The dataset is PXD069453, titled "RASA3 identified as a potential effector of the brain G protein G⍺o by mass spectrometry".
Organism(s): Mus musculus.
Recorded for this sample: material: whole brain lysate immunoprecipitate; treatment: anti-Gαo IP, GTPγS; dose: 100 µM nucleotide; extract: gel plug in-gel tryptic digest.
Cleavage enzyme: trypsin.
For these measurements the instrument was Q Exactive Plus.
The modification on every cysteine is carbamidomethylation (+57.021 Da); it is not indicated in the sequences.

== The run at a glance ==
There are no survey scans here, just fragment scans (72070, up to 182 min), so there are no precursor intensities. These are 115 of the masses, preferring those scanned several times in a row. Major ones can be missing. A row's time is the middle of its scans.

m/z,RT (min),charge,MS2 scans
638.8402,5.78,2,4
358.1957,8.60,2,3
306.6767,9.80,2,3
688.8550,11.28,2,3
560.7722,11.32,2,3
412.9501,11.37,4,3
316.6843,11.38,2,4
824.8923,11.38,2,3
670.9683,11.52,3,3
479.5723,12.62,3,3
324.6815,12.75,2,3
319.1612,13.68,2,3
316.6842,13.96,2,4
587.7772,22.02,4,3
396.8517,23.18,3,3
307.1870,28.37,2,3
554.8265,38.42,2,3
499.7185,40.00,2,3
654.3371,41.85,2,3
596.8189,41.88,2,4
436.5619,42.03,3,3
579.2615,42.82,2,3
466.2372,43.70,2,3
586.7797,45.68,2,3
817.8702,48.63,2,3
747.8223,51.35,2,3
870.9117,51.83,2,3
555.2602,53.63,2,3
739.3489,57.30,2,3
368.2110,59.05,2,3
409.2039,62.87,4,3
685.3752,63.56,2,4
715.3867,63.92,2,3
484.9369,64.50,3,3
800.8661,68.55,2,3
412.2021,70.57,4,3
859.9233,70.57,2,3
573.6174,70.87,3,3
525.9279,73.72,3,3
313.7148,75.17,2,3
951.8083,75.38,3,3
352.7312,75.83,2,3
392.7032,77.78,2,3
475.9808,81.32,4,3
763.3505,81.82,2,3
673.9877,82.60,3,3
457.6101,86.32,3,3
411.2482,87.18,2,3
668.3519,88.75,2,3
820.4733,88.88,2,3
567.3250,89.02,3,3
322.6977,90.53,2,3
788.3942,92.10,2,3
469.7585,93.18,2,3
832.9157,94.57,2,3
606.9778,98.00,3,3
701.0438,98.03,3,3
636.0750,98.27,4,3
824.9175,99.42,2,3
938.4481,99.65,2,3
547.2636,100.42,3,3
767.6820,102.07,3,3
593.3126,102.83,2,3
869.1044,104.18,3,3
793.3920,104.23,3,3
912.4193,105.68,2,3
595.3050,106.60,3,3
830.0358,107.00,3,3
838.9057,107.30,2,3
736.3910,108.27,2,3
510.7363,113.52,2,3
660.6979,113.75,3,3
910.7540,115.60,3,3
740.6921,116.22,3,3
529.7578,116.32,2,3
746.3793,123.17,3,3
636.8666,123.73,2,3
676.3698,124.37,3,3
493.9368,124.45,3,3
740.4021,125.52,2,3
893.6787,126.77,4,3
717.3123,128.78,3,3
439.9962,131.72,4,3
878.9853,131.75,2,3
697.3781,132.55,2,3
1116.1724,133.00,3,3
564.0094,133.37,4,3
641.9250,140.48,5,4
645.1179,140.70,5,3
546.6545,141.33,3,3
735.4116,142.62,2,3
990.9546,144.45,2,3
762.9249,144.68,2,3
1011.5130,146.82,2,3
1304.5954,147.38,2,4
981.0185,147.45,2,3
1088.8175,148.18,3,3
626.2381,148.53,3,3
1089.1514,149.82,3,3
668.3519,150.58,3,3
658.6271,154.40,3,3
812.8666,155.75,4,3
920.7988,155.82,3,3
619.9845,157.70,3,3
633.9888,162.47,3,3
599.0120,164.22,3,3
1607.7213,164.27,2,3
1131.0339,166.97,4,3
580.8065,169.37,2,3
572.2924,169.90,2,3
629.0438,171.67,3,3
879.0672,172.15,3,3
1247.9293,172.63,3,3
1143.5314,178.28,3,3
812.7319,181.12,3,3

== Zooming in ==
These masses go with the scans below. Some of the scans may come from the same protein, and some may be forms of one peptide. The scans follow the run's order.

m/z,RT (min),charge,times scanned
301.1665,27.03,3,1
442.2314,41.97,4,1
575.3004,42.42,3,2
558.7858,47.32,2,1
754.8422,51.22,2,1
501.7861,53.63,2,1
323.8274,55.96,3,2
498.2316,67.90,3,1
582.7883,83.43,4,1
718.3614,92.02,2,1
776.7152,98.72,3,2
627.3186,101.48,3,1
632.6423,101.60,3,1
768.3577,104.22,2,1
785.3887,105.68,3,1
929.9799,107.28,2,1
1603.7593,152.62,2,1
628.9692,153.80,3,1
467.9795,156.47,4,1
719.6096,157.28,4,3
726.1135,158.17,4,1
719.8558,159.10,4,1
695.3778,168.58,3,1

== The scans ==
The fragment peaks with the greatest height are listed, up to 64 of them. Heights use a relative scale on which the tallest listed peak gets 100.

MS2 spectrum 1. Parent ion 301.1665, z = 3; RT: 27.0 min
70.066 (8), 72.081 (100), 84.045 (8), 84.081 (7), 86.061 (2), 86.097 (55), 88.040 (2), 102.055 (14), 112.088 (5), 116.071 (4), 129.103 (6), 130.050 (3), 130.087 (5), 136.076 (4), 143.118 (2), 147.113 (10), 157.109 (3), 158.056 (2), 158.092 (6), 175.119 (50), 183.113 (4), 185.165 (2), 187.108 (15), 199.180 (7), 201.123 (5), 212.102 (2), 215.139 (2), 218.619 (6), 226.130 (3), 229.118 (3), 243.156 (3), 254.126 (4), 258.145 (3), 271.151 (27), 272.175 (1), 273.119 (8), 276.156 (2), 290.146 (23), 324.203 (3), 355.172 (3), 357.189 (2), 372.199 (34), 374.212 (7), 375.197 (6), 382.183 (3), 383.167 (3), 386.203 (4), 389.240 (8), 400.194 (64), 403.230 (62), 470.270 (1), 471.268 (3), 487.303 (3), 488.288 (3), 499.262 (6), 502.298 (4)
Interpretation: RNEVLDR - near certain
What each peak is:
72.081	imm. V
400.194	b3
403.230	y3
86.097	imm. L/I
175.119	y1
372.199	a3
271.151	b2
290.146	y2
102.055	imm. E
273.119	y2-17
84.045	imm. E-18
499.262	b4
158.092	y1-17
112.088	imm. R-17
201.123	EV-28 internal
254.126	b2-17
386.203	y3-17
502.298	y4
383.167	b3-17
382.183	b3-18
157.109	y1-18
229.118	EV internal
243.156	a2
471.268	a4
88.040	imm. D

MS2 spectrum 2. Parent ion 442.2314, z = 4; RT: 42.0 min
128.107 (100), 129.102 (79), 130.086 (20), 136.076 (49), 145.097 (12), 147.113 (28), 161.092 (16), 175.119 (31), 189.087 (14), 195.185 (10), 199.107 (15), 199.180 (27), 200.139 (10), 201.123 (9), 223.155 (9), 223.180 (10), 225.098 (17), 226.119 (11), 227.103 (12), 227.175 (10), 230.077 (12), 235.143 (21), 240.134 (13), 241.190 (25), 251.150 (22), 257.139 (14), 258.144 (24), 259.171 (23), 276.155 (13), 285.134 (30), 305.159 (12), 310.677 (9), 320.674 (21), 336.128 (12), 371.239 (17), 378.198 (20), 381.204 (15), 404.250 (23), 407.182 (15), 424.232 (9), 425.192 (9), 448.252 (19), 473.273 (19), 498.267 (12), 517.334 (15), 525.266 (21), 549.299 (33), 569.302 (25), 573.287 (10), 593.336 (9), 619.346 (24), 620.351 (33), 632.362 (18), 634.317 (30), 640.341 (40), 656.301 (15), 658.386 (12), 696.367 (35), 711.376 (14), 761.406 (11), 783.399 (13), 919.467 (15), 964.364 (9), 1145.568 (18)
Interpretation: (ac)-LIQSHPESAEDLKEK - toss-up
What each peak is:
128.107	a1
129.102	y1-18
147.113	y1
241.190	a2
258.144	y2-18
404.250	y3
259.171	y4(2+)
130.086	y1-17
1145.568	y10
632.362	y5
919.467	y8
517.334	y4
381.204	y6(2+)
276.155	y2
761.406	y6
573.287	y10(2+)

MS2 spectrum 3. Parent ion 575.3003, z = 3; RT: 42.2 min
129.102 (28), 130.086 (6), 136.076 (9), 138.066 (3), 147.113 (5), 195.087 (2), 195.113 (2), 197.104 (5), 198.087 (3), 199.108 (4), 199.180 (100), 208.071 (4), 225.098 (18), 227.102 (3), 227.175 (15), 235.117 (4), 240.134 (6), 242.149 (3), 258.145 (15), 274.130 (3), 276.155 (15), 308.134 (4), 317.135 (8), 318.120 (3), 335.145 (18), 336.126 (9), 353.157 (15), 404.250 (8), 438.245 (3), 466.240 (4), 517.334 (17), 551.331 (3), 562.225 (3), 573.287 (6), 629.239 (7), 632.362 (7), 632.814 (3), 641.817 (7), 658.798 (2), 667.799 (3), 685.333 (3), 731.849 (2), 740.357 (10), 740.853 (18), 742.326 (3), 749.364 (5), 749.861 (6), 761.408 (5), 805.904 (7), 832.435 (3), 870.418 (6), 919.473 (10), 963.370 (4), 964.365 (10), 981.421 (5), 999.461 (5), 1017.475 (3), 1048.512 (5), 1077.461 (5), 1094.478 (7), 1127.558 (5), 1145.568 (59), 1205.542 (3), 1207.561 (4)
Interpretation: LIQSHPESAEDLKEK - near certain
What each peak is:
199.180	a2
1145.568	y10
129.102	y1-18
225.098	SH internal
740.853	y13-17(2+)
335.145	QSH-18 internal
517.334	y4
353.157	QSH internal
258.145	y2-18
227.175	b2
276.155	y2
919.473	y8
740.357	y13-18(2+)
404.250	y3
629.239	PESAED internal
805.904	y14(2+)
632.362	y5
641.817	y11(2+)
573.287	y10(2+)
749.861	y13(2+)+i
130.086	y1-17
749.364	y13(2+)
1048.512	y9
147.113	y1
197.104	SH-28 internal
1127.558	y10-18
761.408	y6
1207.561	b11
466.240	IQSH internal
235.117	HP internal
199.108	PE-28 internal
227.102	PE internal
632.814	y11-18(2+)
832.435	y7
242.149	IQ internal
685.333	y12(2+)

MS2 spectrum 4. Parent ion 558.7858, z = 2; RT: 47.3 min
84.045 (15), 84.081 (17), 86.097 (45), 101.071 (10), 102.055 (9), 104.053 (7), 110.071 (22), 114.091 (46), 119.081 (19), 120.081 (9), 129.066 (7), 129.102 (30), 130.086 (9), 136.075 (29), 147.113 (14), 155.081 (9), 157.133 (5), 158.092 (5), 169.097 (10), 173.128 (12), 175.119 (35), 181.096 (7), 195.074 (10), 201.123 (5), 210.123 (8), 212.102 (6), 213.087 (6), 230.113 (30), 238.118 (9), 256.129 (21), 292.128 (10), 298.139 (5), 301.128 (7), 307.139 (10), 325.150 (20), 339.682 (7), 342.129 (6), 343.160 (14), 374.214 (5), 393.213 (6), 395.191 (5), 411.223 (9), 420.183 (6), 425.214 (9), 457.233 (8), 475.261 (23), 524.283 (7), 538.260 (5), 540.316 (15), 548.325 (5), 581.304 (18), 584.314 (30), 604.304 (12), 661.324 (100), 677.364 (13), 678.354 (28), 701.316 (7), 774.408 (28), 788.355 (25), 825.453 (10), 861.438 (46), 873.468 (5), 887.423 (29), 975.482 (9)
Interpretation: (ac)-VNSLGETAQR - very likely
What each peak is:
661.324	y6
114.091	a1
861.438	y8
86.097	imm. L/I
175.119	y1
774.408	y7
475.261	y4
256.129	b2
325.150	b3-18
84.045	imm. E-18
343.160	b3
604.304	y5
173.128	SL-28 internal
101.071	imm. Q
238.118	b2-18
102.055	imm. E
975.482	y9
158.092	y1-17
374.214	y3
201.123	SL internal

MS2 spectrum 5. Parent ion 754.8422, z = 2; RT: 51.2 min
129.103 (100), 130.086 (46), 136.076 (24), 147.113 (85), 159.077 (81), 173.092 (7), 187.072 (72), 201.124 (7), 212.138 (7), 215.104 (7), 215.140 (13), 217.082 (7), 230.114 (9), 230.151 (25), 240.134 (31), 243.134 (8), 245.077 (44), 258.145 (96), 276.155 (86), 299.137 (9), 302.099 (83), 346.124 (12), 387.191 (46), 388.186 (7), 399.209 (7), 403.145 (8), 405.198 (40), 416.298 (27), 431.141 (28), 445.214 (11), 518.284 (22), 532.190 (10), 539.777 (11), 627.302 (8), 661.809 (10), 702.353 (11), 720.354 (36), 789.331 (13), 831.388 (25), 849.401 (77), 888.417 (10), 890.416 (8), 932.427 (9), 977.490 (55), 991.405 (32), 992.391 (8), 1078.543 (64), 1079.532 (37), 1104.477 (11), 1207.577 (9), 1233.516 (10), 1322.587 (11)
Interpretation: DADETKEW(ox)IEEK - very likely
What each peak is:
129.103	y1-18
258.145	y2-18
276.155	y2
147.113	y1
302.099	b3
159.077	a2
849.401	y6
187.072	b2
1078.543	y8
977.490	y7
130.086	y1-17
387.191	y3-18
245.077	DE internal
405.198	y3
720.354	y5
991.405	b8
431.141	b4
831.388	y6-18
230.151	TK internal
518.284	y4
789.331	b7
215.140	IE-28 internal
346.124	DET internal
1104.477	b9
702.353	y5-18
539.777	y8(2+)
1233.516	b10
532.190	b5
661.809	y10(2+)
1207.577	y9
403.145	a4
243.134	IE internal
217.082	DE-28 internal
212.138	TK-18 internal

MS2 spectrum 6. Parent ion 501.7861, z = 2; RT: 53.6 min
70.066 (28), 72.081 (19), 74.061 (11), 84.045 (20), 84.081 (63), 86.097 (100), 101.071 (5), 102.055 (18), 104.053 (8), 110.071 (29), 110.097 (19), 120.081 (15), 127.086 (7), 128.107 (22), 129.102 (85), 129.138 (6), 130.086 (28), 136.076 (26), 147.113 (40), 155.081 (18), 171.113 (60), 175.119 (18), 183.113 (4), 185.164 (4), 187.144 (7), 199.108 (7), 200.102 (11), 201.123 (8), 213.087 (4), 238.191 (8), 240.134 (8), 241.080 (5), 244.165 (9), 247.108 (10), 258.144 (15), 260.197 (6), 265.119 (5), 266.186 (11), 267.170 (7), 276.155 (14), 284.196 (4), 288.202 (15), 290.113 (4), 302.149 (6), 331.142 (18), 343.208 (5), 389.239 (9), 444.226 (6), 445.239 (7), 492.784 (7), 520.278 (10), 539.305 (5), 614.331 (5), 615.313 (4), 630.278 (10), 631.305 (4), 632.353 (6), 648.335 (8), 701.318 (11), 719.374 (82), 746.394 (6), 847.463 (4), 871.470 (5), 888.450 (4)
Interpretation: (ac)-LKAQMIEK - very likely
What each peak is:
86.097	imm. L/I
129.102	y1-18
719.374	y6
84.081	imm. K-17
147.113	y1
130.086	y1-17
128.107	a1
84.045	imm. E-18
102.055	imm. E
331.142	AQM internal
258.144	y2-18
276.155	y2
266.186	b2-18
520.278	y4
389.239	y3
104.053	imm. M
648.335	y5
267.170	b2-17
492.784	p-18(2+)
444.226	AQMI internal
101.071	imm. Q
614.331	b5
847.463	y7
631.305	y5-17
284.196	b2

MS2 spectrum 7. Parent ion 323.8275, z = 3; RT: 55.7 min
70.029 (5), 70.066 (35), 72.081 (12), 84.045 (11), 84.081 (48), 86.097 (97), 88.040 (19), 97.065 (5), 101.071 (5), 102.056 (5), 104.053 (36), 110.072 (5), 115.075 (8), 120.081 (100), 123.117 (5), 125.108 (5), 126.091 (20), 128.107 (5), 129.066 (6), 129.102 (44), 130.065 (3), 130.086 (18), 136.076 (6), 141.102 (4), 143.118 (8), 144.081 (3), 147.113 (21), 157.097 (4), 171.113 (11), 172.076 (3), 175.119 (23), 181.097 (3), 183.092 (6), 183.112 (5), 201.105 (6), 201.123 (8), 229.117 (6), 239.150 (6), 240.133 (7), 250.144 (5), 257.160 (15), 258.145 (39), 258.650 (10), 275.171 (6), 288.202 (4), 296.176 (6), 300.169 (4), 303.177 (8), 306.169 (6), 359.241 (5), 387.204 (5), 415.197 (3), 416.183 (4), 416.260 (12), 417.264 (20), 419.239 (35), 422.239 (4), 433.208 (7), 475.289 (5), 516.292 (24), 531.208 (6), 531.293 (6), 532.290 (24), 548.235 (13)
Interpretation: (ac)-KFDDFQK - very likely
What each peak is:
120.081	imm. F
84.081	imm. K-17
129.102	y1-18
258.145	y2-17
147.113	y1
88.040	imm. D
130.086	y1-17
257.160	y2-18
548.235	b4
171.113	b1
84.045	imm. Q-17
143.118	a1
433.208	b3
275.171	y2
531.208	b4-17
101.071	imm. Q
422.239	y3
416.183	b3-17
300.169	b2-18
415.197	b3-18

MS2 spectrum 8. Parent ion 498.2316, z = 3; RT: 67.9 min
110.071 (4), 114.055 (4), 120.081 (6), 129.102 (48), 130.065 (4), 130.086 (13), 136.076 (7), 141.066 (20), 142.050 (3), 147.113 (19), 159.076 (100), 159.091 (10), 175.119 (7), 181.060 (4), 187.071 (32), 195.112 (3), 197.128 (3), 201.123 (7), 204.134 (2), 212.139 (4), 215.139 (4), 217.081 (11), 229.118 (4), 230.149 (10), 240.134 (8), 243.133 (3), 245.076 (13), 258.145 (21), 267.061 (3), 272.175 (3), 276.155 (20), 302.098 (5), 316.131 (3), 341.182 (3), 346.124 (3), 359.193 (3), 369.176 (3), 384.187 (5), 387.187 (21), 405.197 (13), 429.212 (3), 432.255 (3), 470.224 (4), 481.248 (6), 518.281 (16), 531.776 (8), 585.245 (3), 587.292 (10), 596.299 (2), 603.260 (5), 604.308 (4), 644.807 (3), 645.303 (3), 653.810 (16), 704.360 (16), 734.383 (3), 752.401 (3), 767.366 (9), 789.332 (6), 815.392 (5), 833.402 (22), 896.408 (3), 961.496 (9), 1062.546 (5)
Against scan 5, this peptide measures about 16.00 Da lighter. The peaks in common include scan 5's b2, b3, b7, y1, y2, y3 and y4. Moved by the same mass, divided by the ion's charge: scan 5's y5 to 704.360, y6 to 833.402, y7 to 961.496, y8 to 1062.546, y8(2+) to 531.776.
Interpretation: DADETKEWIEEK - near certain
What each peak is:
159.076	a2
129.102	y1-18
187.071	b2
833.402	y6
387.187	y3-18
258.145	y2-18
276.155	y2
147.113	y1
653.810	y10(2+)
704.360	y5
518.281	y4
405.197	y3
245.076	DE internal
130.086	y1-17
217.081	DE-28 internal
587.292	y9-18(2+)
159.091	imm. W
230.149	TK internal
961.496	y7
531.776	y8(2+)
789.332	b7
481.248	y7(2+)
1062.546	y8
815.392	y6-18
302.098	b3
215.139	IE-28 internal
212.139	TK-18 internal
243.133	IE internal
645.303	y10-17(2+)
644.807	y10-18(2+)
341.182	ETK-18 internal
346.124	DET internal
429.212	EWI internal
359.193	ETK internal
316.131	EW internal
596.299	y9(2+)

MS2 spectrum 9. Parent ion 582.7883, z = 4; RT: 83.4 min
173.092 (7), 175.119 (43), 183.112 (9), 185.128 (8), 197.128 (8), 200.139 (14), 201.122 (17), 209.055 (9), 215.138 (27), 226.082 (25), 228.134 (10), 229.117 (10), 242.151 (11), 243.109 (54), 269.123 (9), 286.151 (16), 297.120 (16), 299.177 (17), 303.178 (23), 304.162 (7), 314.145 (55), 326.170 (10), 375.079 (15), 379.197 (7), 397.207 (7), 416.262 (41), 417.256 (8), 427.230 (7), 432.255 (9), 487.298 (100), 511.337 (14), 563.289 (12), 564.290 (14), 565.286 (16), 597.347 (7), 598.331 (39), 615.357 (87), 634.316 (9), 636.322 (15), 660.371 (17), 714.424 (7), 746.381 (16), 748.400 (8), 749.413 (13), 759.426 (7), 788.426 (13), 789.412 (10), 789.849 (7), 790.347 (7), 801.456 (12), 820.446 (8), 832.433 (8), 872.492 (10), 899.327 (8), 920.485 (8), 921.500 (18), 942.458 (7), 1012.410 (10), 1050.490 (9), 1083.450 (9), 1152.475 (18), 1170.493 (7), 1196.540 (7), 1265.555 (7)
Interpretation: NQALNTDNYGHDLASVQALQR - near certain
What each peak is:
487.298	y4
615.357	y5
314.145	b3
243.109	b2
175.119	y1
416.262	y3
598.331	y5-17
226.082	b2-17
303.178	y2
201.122	DL-28 internal
286.151	a3
297.120	b3-17
200.139	LN-28 internal
801.456	y7
242.151	LQ internal
872.492	y8
229.117	DL internal
228.134	LN internal
185.128	AL internal
427.230	b4
942.458	y17-18(2+)
714.424	y6

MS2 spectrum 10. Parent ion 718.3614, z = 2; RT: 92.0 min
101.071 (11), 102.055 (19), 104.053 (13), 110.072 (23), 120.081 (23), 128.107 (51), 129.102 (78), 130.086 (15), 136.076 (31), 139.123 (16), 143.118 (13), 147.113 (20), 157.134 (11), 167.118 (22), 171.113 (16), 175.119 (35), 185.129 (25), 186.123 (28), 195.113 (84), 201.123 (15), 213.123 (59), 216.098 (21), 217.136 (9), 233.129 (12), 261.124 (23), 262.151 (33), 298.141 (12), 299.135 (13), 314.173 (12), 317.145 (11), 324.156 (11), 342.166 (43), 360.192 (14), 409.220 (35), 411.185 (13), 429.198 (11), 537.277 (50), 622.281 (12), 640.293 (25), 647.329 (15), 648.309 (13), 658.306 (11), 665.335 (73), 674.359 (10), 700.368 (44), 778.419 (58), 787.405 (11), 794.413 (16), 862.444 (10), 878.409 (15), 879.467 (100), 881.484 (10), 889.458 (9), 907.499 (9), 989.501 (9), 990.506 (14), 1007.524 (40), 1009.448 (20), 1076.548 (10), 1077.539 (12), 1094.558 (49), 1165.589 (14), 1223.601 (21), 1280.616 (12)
Interpretation: (ac)-LGESQTLQQFSR - very likely
What each peak is:
879.467	y7
195.113	b2-18
665.335	y5
213.123	b2
778.419	y6
128.107	a1
537.277	y4
1094.558	y9
342.166	b3
1007.524	y8
175.119	y1
409.220	y3
262.151	y2
185.129	a2
640.293	b6-18
120.081	imm. F
1223.601	y10
216.098	SQ internal
102.055	imm. E
647.329	y5-18
990.506	y8-17
299.135	SQT-18 internal
411.185	b4-18
648.309	y5-17
1280.616	y11
314.173	a3
1077.539	y9-17
658.306	b6
101.071	imm. Q
429.198	b4
317.145	SQT internal
324.156	b3-18
862.444	y7-17
1076.548	y9-18

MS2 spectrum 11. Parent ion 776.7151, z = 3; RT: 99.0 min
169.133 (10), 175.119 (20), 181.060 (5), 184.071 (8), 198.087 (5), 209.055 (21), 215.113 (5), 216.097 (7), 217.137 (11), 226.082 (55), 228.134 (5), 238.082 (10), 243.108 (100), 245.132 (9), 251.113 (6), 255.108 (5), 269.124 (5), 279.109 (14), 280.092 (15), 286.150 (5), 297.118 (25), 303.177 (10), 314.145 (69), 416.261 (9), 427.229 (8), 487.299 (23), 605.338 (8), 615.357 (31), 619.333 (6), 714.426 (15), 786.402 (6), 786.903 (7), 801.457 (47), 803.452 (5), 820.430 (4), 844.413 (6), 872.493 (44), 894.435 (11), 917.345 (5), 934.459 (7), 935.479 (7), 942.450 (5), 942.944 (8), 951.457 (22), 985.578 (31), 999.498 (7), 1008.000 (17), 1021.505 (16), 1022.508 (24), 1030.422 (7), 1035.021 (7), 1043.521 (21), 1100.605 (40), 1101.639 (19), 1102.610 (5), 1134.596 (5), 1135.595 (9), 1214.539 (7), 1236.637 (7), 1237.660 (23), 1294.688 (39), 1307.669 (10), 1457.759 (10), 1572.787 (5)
Same neutral mass as scan 9, at another charge, but 16 min later. The peaks in common include scan 9's y1, y2, y3, y4, y5, y6, y7 and y8.
Interpretation: NQALNTDNYGHDLASVQALQR - near certain
What each peak is:
243.108	b2
314.145	b3
226.082	b2-17
801.457	y7
872.493	y8
1100.605	y10
1294.688	y12
985.578	y9
615.357	y5
297.118	b3-17
487.299	y4
1237.660	y11
951.457	y17(2+)
1043.521	y19(2+)
175.119	y1
1008.000	y18(2+)
714.426	y6
894.435	y16(2+)
303.177	y2
1457.759	y13
416.261	y3
942.944	y17-17(2+)
427.229	b4
786.903	y14(2+)+i
216.097	NT internal
786.402	y14(2+)
619.333	y11(2+)
215.113	a2
286.150	a3
942.450	y17-18(2+)
198.087	NT-18 internal
228.134	LN internal

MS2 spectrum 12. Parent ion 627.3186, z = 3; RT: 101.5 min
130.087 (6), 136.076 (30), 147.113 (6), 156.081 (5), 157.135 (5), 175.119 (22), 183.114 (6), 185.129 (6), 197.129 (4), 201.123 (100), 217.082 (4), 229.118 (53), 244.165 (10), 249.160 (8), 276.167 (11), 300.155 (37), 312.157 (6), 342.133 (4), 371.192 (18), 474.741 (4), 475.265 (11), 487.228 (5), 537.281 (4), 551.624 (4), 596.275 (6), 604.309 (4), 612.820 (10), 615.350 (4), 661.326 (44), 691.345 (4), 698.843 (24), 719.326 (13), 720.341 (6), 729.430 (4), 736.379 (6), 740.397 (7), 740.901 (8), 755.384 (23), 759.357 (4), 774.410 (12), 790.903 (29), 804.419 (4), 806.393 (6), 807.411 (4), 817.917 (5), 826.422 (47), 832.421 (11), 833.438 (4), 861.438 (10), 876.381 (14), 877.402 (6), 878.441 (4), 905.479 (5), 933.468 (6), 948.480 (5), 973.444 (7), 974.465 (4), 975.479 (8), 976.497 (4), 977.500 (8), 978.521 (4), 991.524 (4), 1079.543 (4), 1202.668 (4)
Against scan 4, the neutral mass is about 763.38 Da heavier. Recurring here: that scan's y1, y4, y5, y6, y7, y8 and y9.
Interpretation: DLAALGDKVNSLGETAQR and a sodium ion in place of a proton (+21.982 Da), position not fixed by the fragments - very likely
What each peak is:
201.123	a2
229.118	b2
826.422	y16(2+)
661.326	y6
300.155	b3
790.903	y15(2+)
698.843	y13(2+)
755.384	y14(2+)
175.119	y1
371.192	b4
774.410	y7
475.265	y4
861.438	y8
975.479	y9
806.393	b8
185.129	LA internal
157.135	LA-28 internal
604.309	y5

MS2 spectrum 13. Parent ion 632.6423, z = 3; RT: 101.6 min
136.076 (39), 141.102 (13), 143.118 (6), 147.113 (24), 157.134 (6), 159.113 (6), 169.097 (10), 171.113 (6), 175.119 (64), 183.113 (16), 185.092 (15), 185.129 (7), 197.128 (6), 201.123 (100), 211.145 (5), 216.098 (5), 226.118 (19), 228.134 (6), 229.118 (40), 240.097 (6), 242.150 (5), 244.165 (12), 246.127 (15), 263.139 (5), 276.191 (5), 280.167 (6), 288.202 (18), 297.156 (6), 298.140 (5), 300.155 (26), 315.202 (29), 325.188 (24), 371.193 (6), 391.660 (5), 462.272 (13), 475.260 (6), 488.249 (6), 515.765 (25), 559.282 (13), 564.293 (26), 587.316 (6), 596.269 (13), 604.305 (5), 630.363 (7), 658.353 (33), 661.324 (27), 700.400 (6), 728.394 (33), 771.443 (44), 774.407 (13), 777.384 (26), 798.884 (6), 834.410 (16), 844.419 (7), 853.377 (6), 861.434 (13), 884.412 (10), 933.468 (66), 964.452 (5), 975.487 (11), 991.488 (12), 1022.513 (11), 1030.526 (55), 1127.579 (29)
Against scan 12, this peptide measures about 15.97 Da heavier. The peaks in common include that scan's b4, y1, y4, y5, y6, y7, y8 and y9. Shifted by that mass, divided by the ion's charge: that scan's y15(2+) to 798.884, y16(2+) to 834.410.
Interpretation: DLAALGDKVNSLGETAQR with a calcium ion in place of two protons (+37.947 Da); the site is not settled - very likely
What each peak is:
201.123	a2
175.119	y1
229.118	b2
661.324	y6
300.155	b3
834.410	y16(2+)
774.407	y7
861.434	y8
975.487	y9
844.419	y8-17
488.249	y9(2+)
798.884	y15(2+)
475.260	y4
371.193	b4
604.305	y5
242.150	ALG internal

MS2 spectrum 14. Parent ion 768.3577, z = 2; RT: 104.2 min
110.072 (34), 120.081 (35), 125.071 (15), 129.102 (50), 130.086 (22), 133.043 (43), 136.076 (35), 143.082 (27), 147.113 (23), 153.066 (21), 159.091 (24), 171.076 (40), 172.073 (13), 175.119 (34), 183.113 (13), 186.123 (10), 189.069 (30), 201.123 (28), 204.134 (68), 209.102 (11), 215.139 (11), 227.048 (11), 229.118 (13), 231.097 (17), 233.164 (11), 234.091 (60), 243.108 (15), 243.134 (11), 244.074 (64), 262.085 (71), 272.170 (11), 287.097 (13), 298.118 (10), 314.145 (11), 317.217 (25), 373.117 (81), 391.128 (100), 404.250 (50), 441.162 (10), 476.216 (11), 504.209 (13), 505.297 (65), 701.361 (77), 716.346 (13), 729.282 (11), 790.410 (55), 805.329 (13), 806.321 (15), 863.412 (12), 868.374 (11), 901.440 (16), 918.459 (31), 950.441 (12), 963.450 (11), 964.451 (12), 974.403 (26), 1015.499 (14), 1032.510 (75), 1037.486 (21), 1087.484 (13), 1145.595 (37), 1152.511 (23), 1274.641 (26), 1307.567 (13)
Interpretation: no reliable match

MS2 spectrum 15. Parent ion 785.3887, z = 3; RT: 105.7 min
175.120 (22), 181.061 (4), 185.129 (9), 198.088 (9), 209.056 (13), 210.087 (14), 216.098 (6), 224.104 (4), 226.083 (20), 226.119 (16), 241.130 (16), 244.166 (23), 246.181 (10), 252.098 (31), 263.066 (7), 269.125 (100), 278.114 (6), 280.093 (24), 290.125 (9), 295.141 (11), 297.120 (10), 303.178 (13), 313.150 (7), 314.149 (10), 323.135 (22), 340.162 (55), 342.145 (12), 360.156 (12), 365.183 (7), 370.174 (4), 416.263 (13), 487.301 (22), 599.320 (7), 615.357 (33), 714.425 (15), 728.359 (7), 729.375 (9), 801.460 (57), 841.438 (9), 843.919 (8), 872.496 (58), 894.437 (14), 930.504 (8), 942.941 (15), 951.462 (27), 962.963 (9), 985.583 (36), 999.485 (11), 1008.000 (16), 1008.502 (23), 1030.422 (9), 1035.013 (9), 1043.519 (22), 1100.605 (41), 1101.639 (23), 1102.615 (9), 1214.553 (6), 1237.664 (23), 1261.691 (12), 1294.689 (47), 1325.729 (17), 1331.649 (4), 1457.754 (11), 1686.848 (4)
Against scan 9, the neutral mass is about 26.02 Da heavier. The peaks in common include that scan's y1, y2, y3, y4, y5, y6, y7 and y8. Moved by the same mass: scan 9's b2 to 269.125, b3 to 340.162.
Interpretation: (+26)-NQALNTDNYGHDLASVQALQR - likely
What each peak is:
269.125	b2
872.496	y8
801.460	y7
340.162	b3
1294.689	y12
1100.605	y10
985.583	y9
615.357	y5
252.098	b2-17
951.462	y17(2+)
1008.502	y18(2+)+i
1237.664	y11
323.135	b3-17
175.120	y1
1043.519	y19(2+)
487.301	y4
241.130	a2
1008.000	y18(2+)
942.941	y17-17(2+)
714.425	y6
894.437	y16(2+)
416.263	y3
303.178	y2
999.485	y18-17(2+)
1457.754	y13
1035.013	y19-17(2+)
729.375	y13(2+)
185.129	AL internal
198.088	NT-18 internal
843.919	y15(2+)
278.114	NY internal
216.098	NT internal

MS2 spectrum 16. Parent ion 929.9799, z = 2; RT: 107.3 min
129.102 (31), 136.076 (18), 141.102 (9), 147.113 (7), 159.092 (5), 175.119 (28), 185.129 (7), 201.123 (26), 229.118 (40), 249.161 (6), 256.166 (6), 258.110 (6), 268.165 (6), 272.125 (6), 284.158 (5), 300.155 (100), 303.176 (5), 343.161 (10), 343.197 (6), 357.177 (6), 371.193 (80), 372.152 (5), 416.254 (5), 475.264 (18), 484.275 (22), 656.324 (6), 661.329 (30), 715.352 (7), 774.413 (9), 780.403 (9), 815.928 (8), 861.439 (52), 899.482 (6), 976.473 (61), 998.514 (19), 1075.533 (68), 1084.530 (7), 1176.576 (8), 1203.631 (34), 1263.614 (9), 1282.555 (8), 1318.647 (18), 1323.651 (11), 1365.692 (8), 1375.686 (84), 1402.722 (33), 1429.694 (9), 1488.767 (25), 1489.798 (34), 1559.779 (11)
Against scan 12, this peptide measures about 20.99 Da lighter. The peaks in common include that scan's b2, b3, b4, y1, y4, y6, y7 and y8. Shifted by that mass, divided by the ion's charge: scan 12's y15(2+) to 780.403, y16(2+) to 815.928.
Interpretation: DLAALGDKVN(deam)SLGETAQR - near certain
What each peak is:
300.155	b3
1375.686	y13
371.193	b4
1075.533	y10
976.473	y9
861.439	y8
229.118	b2
1203.631	y11
661.329	y6
175.119	y1
201.123	a2
1488.767	y14
484.275	b5
998.514	b10
1318.647	y12
475.264	y4
1559.779	y15
780.403	y15(2+)
774.413	y7
815.928	y16(2+)
185.129	LA internal
256.166	LAA internal
343.197	a4
357.177	ALGD internal
656.324	b7
303.176	y2

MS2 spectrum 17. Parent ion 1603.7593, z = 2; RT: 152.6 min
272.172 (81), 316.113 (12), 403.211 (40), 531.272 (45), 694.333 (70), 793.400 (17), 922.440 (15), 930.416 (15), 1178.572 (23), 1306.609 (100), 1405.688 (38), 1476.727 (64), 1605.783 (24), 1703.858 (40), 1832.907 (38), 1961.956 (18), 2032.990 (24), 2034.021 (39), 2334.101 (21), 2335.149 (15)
Interpretation: VAEDLESEGLMAEEVQAVQQQEVYGAMPR - near certain
What each peak is:
1306.609	y11
272.172	y2
694.333	y6
1476.727	y13
531.272	y5
403.211	y3
1703.858	y15
1832.907	y16
1405.688	y12
2032.990	y18
1178.572	y10
2334.101	y21
1961.956	y17
793.400	y7
922.440	y8
930.416	b9
316.113	AED internal

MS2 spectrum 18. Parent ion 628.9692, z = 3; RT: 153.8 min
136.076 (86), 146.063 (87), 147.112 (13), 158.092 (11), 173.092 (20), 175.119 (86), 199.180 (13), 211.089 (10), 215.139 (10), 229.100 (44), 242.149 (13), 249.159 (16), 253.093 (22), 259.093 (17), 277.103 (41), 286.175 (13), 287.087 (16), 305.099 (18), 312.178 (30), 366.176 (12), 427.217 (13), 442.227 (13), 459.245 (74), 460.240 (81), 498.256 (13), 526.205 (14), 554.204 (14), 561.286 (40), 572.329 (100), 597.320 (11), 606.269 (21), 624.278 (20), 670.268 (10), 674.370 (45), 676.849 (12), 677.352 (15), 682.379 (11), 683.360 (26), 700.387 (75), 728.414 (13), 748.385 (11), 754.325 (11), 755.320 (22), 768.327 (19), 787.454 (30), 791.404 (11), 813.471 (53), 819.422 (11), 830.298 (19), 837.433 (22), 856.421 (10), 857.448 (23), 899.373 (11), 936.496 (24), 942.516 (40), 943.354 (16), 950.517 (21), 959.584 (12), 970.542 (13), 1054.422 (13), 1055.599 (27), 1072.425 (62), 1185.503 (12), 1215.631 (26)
Interpretation: (ac)-MMLDHCLELQLFHR - likely
What each peak is:
572.329	y4
146.063	a1
175.119	y1
700.387	y5
459.245	y3
1072.425	b8
813.471	y6
277.103	a2
942.516	y7
312.178	y2
1055.599	y8
1215.631	y9
683.360	y5-17
253.093	DH internal
830.298	b6
305.099	b2
287.087	b2-18
677.352	y10(2+)+i
526.205	LDHC internal
242.149	LQ internal
1054.422	b8-18
676.849	y10(2+)
1185.503	b9
366.176	LDH internal
158.092	y1-17
856.421	y13(2+)
670.268	b5

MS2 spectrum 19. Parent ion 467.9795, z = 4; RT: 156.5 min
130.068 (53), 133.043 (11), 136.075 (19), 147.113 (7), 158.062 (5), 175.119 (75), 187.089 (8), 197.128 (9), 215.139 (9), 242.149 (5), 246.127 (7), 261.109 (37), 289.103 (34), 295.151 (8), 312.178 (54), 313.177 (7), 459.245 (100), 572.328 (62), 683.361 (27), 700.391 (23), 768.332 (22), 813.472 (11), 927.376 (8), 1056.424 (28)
Interpretation: (+26)-MMLDHCLELQLFHR - very likely
What each peak is:
459.245	y3
175.119	y1
572.328	y4
312.178	y2
130.068	a1
261.109	a2
289.103	b2
1056.424	b8
683.361	y5-17
700.391	y5
133.043	imm. C(cam)
813.472	y6
295.151	y2-17
927.376	b7
158.062	b1
242.149	LQ internal

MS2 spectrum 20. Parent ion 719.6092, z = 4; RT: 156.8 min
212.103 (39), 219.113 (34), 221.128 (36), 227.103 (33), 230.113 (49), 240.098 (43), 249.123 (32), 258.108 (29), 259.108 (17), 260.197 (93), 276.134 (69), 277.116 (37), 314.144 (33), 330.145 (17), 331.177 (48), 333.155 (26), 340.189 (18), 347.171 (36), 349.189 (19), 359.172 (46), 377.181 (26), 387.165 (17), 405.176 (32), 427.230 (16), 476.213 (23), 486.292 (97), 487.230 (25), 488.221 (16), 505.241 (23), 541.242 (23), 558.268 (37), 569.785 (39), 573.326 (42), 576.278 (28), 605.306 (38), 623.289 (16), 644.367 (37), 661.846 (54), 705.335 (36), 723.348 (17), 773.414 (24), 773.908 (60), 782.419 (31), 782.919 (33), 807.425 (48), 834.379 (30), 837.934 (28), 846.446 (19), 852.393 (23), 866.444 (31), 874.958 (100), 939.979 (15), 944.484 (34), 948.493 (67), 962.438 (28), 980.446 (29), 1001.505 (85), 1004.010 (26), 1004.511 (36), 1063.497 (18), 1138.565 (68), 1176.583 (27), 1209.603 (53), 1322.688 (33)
Interpretation: AGTFQAFEQFGQQLLAHGHYASPEIK - near certain
What each peak is:
874.958	y16(2+)
486.292	y4
260.197	y2
1001.505	y9
276.134	FQ internal
1138.565	y10
948.493	y17(2+)
773.908	y14-17(2+)
661.846	y12(2+)
1209.603	y11
230.113	b3
807.425	y7
359.172	b4-18
240.098	EQ-18 internal
573.326	y5
569.785	y10(2+)
212.103	b3-18
605.306	y11(2+)
644.367	y6
558.268	b6-18
277.116	FE internal
347.171	FQA internal
705.335	b7-18
1004.511	y18-17(2+)+i
221.128	TF-28 internal
944.484	y8
219.113	AF internal
227.103	PE internal
1322.688	y12
782.919	y14(2+)+i
314.144	GQQ internal
405.176	FEQ internal
249.123	TF internal
782.419	y14(2+)
866.444	y16-17(2+)
834.379	b8-18
980.446	b9
258.108	EQ internal
576.278	b6
837.934	y15-17(2+)
962.438	b9-18
333.155	QFG internal
1004.010	y18-17(2+)
377.181	b4
487.230	b5-18
773.414	y14-18(2+)
476.213	QAFE internal
505.241	b5
852.393	b8
846.446	y15(2+)
349.189	a4
340.189	PEI internal
259.108	FE-18 internal
387.165	FEQ-18 internal
723.348	b7
427.230	GQQL internal
939.979	y17-17(2+)

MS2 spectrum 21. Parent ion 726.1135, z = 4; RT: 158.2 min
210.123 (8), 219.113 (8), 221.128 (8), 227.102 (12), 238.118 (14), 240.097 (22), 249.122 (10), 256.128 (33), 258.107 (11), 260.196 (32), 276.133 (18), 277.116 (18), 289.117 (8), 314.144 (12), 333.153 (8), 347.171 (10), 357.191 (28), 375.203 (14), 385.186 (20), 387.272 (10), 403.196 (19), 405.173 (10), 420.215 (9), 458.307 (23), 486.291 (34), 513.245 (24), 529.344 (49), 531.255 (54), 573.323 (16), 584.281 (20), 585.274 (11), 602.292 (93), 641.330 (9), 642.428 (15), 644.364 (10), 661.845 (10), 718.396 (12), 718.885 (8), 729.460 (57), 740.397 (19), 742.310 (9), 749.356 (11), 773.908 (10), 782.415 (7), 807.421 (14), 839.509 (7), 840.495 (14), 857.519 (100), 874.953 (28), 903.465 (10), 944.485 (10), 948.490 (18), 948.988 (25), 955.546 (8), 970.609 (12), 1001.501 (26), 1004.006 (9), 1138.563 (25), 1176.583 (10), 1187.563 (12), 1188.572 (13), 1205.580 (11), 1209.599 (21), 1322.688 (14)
Against scan 20, the neutral mass is about 26.02 Da heavier. Recurring here: that scan's y9, y10, y11, y12, y12(2+), y14(2+), y16(2+) and y17(2+). Moved by the same mass: that scan's b3 to 256.128, b4 to 403.196, b5 to 531.255, b6 to 602.292, b7 to 749.356.
Interpretation: (+26)-AGTFQAFEQFGQQLLAHGHYASPEIK - very likely
What each peak is:
602.292	b6
531.255	b5
486.291	y4
256.128	b3
260.196	y2
874.953	y16(2+)
1001.501	y9
948.988	y17(2+)+i
1138.563	y10
513.245	b5-18
240.097	EQ-18 internal
1209.599	y11
584.281	b6-18
385.186	b4-18
403.196	b4
948.490	y17(2+)
276.133	FQ internal
277.116	FE internal
573.323	y5
238.118	b3-18
1322.688	y12
807.421	y7
375.203	a4
227.102	PE internal
314.144	GQQ internal
749.356	b7
258.107	EQ internal
644.364	y6
347.171	FQA internal
944.485	y8
661.845	y12(2+)
405.173	FEQ internal
249.122	TF internal
773.908	y14-17(2+)
1004.006	y18-17(2+)
219.113	AF internal
221.128	TF-28 internal
333.153	QFG internal
782.415	y14(2+)

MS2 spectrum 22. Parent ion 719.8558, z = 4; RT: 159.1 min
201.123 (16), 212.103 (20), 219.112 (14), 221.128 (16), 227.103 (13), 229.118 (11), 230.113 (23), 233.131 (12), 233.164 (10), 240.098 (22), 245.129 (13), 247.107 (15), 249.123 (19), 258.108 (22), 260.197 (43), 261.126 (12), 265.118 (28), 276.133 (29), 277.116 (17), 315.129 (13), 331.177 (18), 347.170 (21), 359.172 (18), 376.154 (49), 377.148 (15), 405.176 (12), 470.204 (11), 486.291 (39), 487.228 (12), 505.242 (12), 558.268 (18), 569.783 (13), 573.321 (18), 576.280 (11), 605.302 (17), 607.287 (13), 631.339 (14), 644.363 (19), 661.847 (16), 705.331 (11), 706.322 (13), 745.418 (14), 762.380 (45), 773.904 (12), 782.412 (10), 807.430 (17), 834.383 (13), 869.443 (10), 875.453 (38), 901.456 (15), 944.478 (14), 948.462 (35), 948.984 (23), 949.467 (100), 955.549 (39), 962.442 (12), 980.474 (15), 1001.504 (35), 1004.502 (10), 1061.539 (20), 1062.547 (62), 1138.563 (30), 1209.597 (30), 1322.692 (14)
Against scan 20, the neutral mass is about 0.99 Da heavier. Shared peaks include scan 20's y9, y10, y10(2+), y11, y11(2+), y12, y12(2+) and y14(2+). Moved by the same mass, divided by the ion's charge: that scan's y16(2+) to 875.453, y17(2+) to 948.984.
Interpretation: AGTFQAFEQFGQ(deam)QLLAHGHYASPEIK - very likely; AGTFQAFEQFGQQ(deam)LLAHGHYASPEIK - long shot
What each peak is (best match):
260.197	y2
486.291	y4
875.453	y16(2+)
1001.504	y9
1209.597	y11
1138.563	y10
276.133	FQ internal
230.113	b3
948.984	y17(2+)
240.098	EQ-18 internal
258.108	EQ internal
347.170	FQA internal
212.103	b3-18
644.363	y6
249.123	TF internal
359.172	b4-18
558.268	b6-18
573.321	y5
605.302	y11(2+)
277.116	FE internal
807.430	y7
221.128	TF-28 internal
661.847	y12(2+)
944.478	y8
219.112	AF internal
1322.692	y12
227.103	PE internal
834.383	b8-18
706.322	b7-17
569.783	y10(2+)
315.129	GQ(deam)Q internal
487.228	b5-18
405.176	FEQ internal
505.242	b5
962.442	b9-18
773.904	y14-17(2+)
705.331	b7-18
576.280	b6
1004.502	y18-17(2+)
782.412	y14(2+)

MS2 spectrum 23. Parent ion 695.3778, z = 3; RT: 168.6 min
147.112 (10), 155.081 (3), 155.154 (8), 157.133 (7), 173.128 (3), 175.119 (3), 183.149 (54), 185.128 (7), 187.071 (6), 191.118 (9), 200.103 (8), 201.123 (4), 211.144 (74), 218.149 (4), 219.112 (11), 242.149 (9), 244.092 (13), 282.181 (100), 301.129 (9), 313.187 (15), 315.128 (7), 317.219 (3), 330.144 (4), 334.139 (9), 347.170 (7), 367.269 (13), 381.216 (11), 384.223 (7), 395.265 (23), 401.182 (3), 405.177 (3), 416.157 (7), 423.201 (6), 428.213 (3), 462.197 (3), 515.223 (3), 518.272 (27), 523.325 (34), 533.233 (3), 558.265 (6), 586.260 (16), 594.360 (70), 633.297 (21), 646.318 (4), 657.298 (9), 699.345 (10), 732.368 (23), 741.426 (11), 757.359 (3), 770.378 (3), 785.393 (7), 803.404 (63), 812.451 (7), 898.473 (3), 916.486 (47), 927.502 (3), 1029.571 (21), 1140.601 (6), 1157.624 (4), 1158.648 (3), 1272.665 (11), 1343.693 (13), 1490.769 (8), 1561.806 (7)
Interpretation: (+26)-IAALQAFADQLIAVDHYAK - very likely
What each peak is:
282.181	b3
211.144	b2
594.360	b6
803.404	y7
183.149	a2
916.486	y8
523.325	b5
518.272	y4
395.265	b4
732.368	y6
1029.571	y9
633.297	y5
313.187	ALQ internal
367.269	a4
244.092	DQ internal
1343.693	y12
219.112	AF internal
381.216	y3
1272.665	y11
741.426	b7
147.112	y1
191.118	AF-28 internal
301.129	HY internal
334.139	FAD internal
242.149	LQ internal
1490.769	y13
200.103	QA internal
315.128	ADQ internal
785.393	y7-18
384.223	AALQ internal
185.128	AL internal
157.133	AL-28 internal
1561.806	y14
347.170	QAF internal
416.157	DHY internal
187.071	AD internal
1140.601	y10-17
423.201	AVDH internal
1157.624	y10
201.123	y2-17
218.149	y2
898.473	y8-18
462.197	FADQ internal
515.223	VDHY internal
405.177	AFAD internal
927.502	b9
428.213	ADQL internal

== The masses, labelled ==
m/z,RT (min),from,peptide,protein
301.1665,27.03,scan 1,RNEVLDR,Sptan1
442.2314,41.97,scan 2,(ac)-LIQSHPESAEDLKEK (uncertain),"Sptan1, if the peptide is right"
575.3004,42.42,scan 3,LIQSHPESAEDLKEK,Sptan1
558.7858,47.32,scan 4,(ac)-VNSLGETAQR,Sptan1
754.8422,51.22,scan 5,DADETKEW(ox)IEEK,Sptan1
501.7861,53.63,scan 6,(ac)-LKAQMIEK,Sptan1
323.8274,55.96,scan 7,(ac)-KFDDFQK,Sptan1
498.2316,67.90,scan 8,DADETKEWIEEK,Sptan1
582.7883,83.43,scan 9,NQALNTDNYGHDLASVQALQR,Sptan1
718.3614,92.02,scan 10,(ac)-LGESQTLQQFSR,Sptan1
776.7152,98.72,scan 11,NQALNTDNYGHDLASVQALQR,Sptan1
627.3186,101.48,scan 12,"DLAALGDKVNSLGETAQR, carrying a sodium ion in place of a proton (+21.982 Da) at an undetermined site",Sptan1
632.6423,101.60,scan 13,DLAALGDKVNSLGETAQR + a calcium ion in place of two protons (+37.947 Da) (site open),Sptan1
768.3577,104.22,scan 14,unknown,-
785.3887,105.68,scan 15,(+26)-NQALNTDNYGHDLASVQALQR (uncertain),"Sptan1, if the peptide is right"
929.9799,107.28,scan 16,DLAALGDKVN(deam)SLGETAQR,Sptan1
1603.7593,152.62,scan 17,VAEDLESEGLMAEEVQAVQQQEVYGAMPR,Sptan1
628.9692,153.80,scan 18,(ac)-MMLDHCLELQLFHR (uncertain),"Sptan1, if the peptide is right"
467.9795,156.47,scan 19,(+26)-MMLDHCLELQLFHR,Sptan1
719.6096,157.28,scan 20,AGTFQAFEQFGQQLLAHGHYASPEIK,Sptan1
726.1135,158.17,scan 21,(+26)-AGTFQAFEQFGQQLLAHGHYASPEIK,Sptan1
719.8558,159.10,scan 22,AGTFQAFEQFGQ(deam)QLLAHGHYASPEIK (site uncertain),Sptan1
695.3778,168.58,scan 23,(+26)-IAALQAFADQLIAVDHYAK,Sptan1

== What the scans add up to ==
- Scans 1, 3, 4, 5, 6, 7, 8, 9, 10, 11, 12, 13, 16, 17, 19, 20, 21, 22 and 23: 13 peptides of Spectrin alpha chain, non-erythrocytic 1 (Sptan1, P16546). These scans cover residues 1132-1138, 1153-1181, 1241-1273, 1281-1313, 1392-1417, 1439-1452, 1501-1519, 1526-1532, 1536-1543 and 1547-1558 of its 2472 residues. Scans 2, 15 and 18 may belong here too.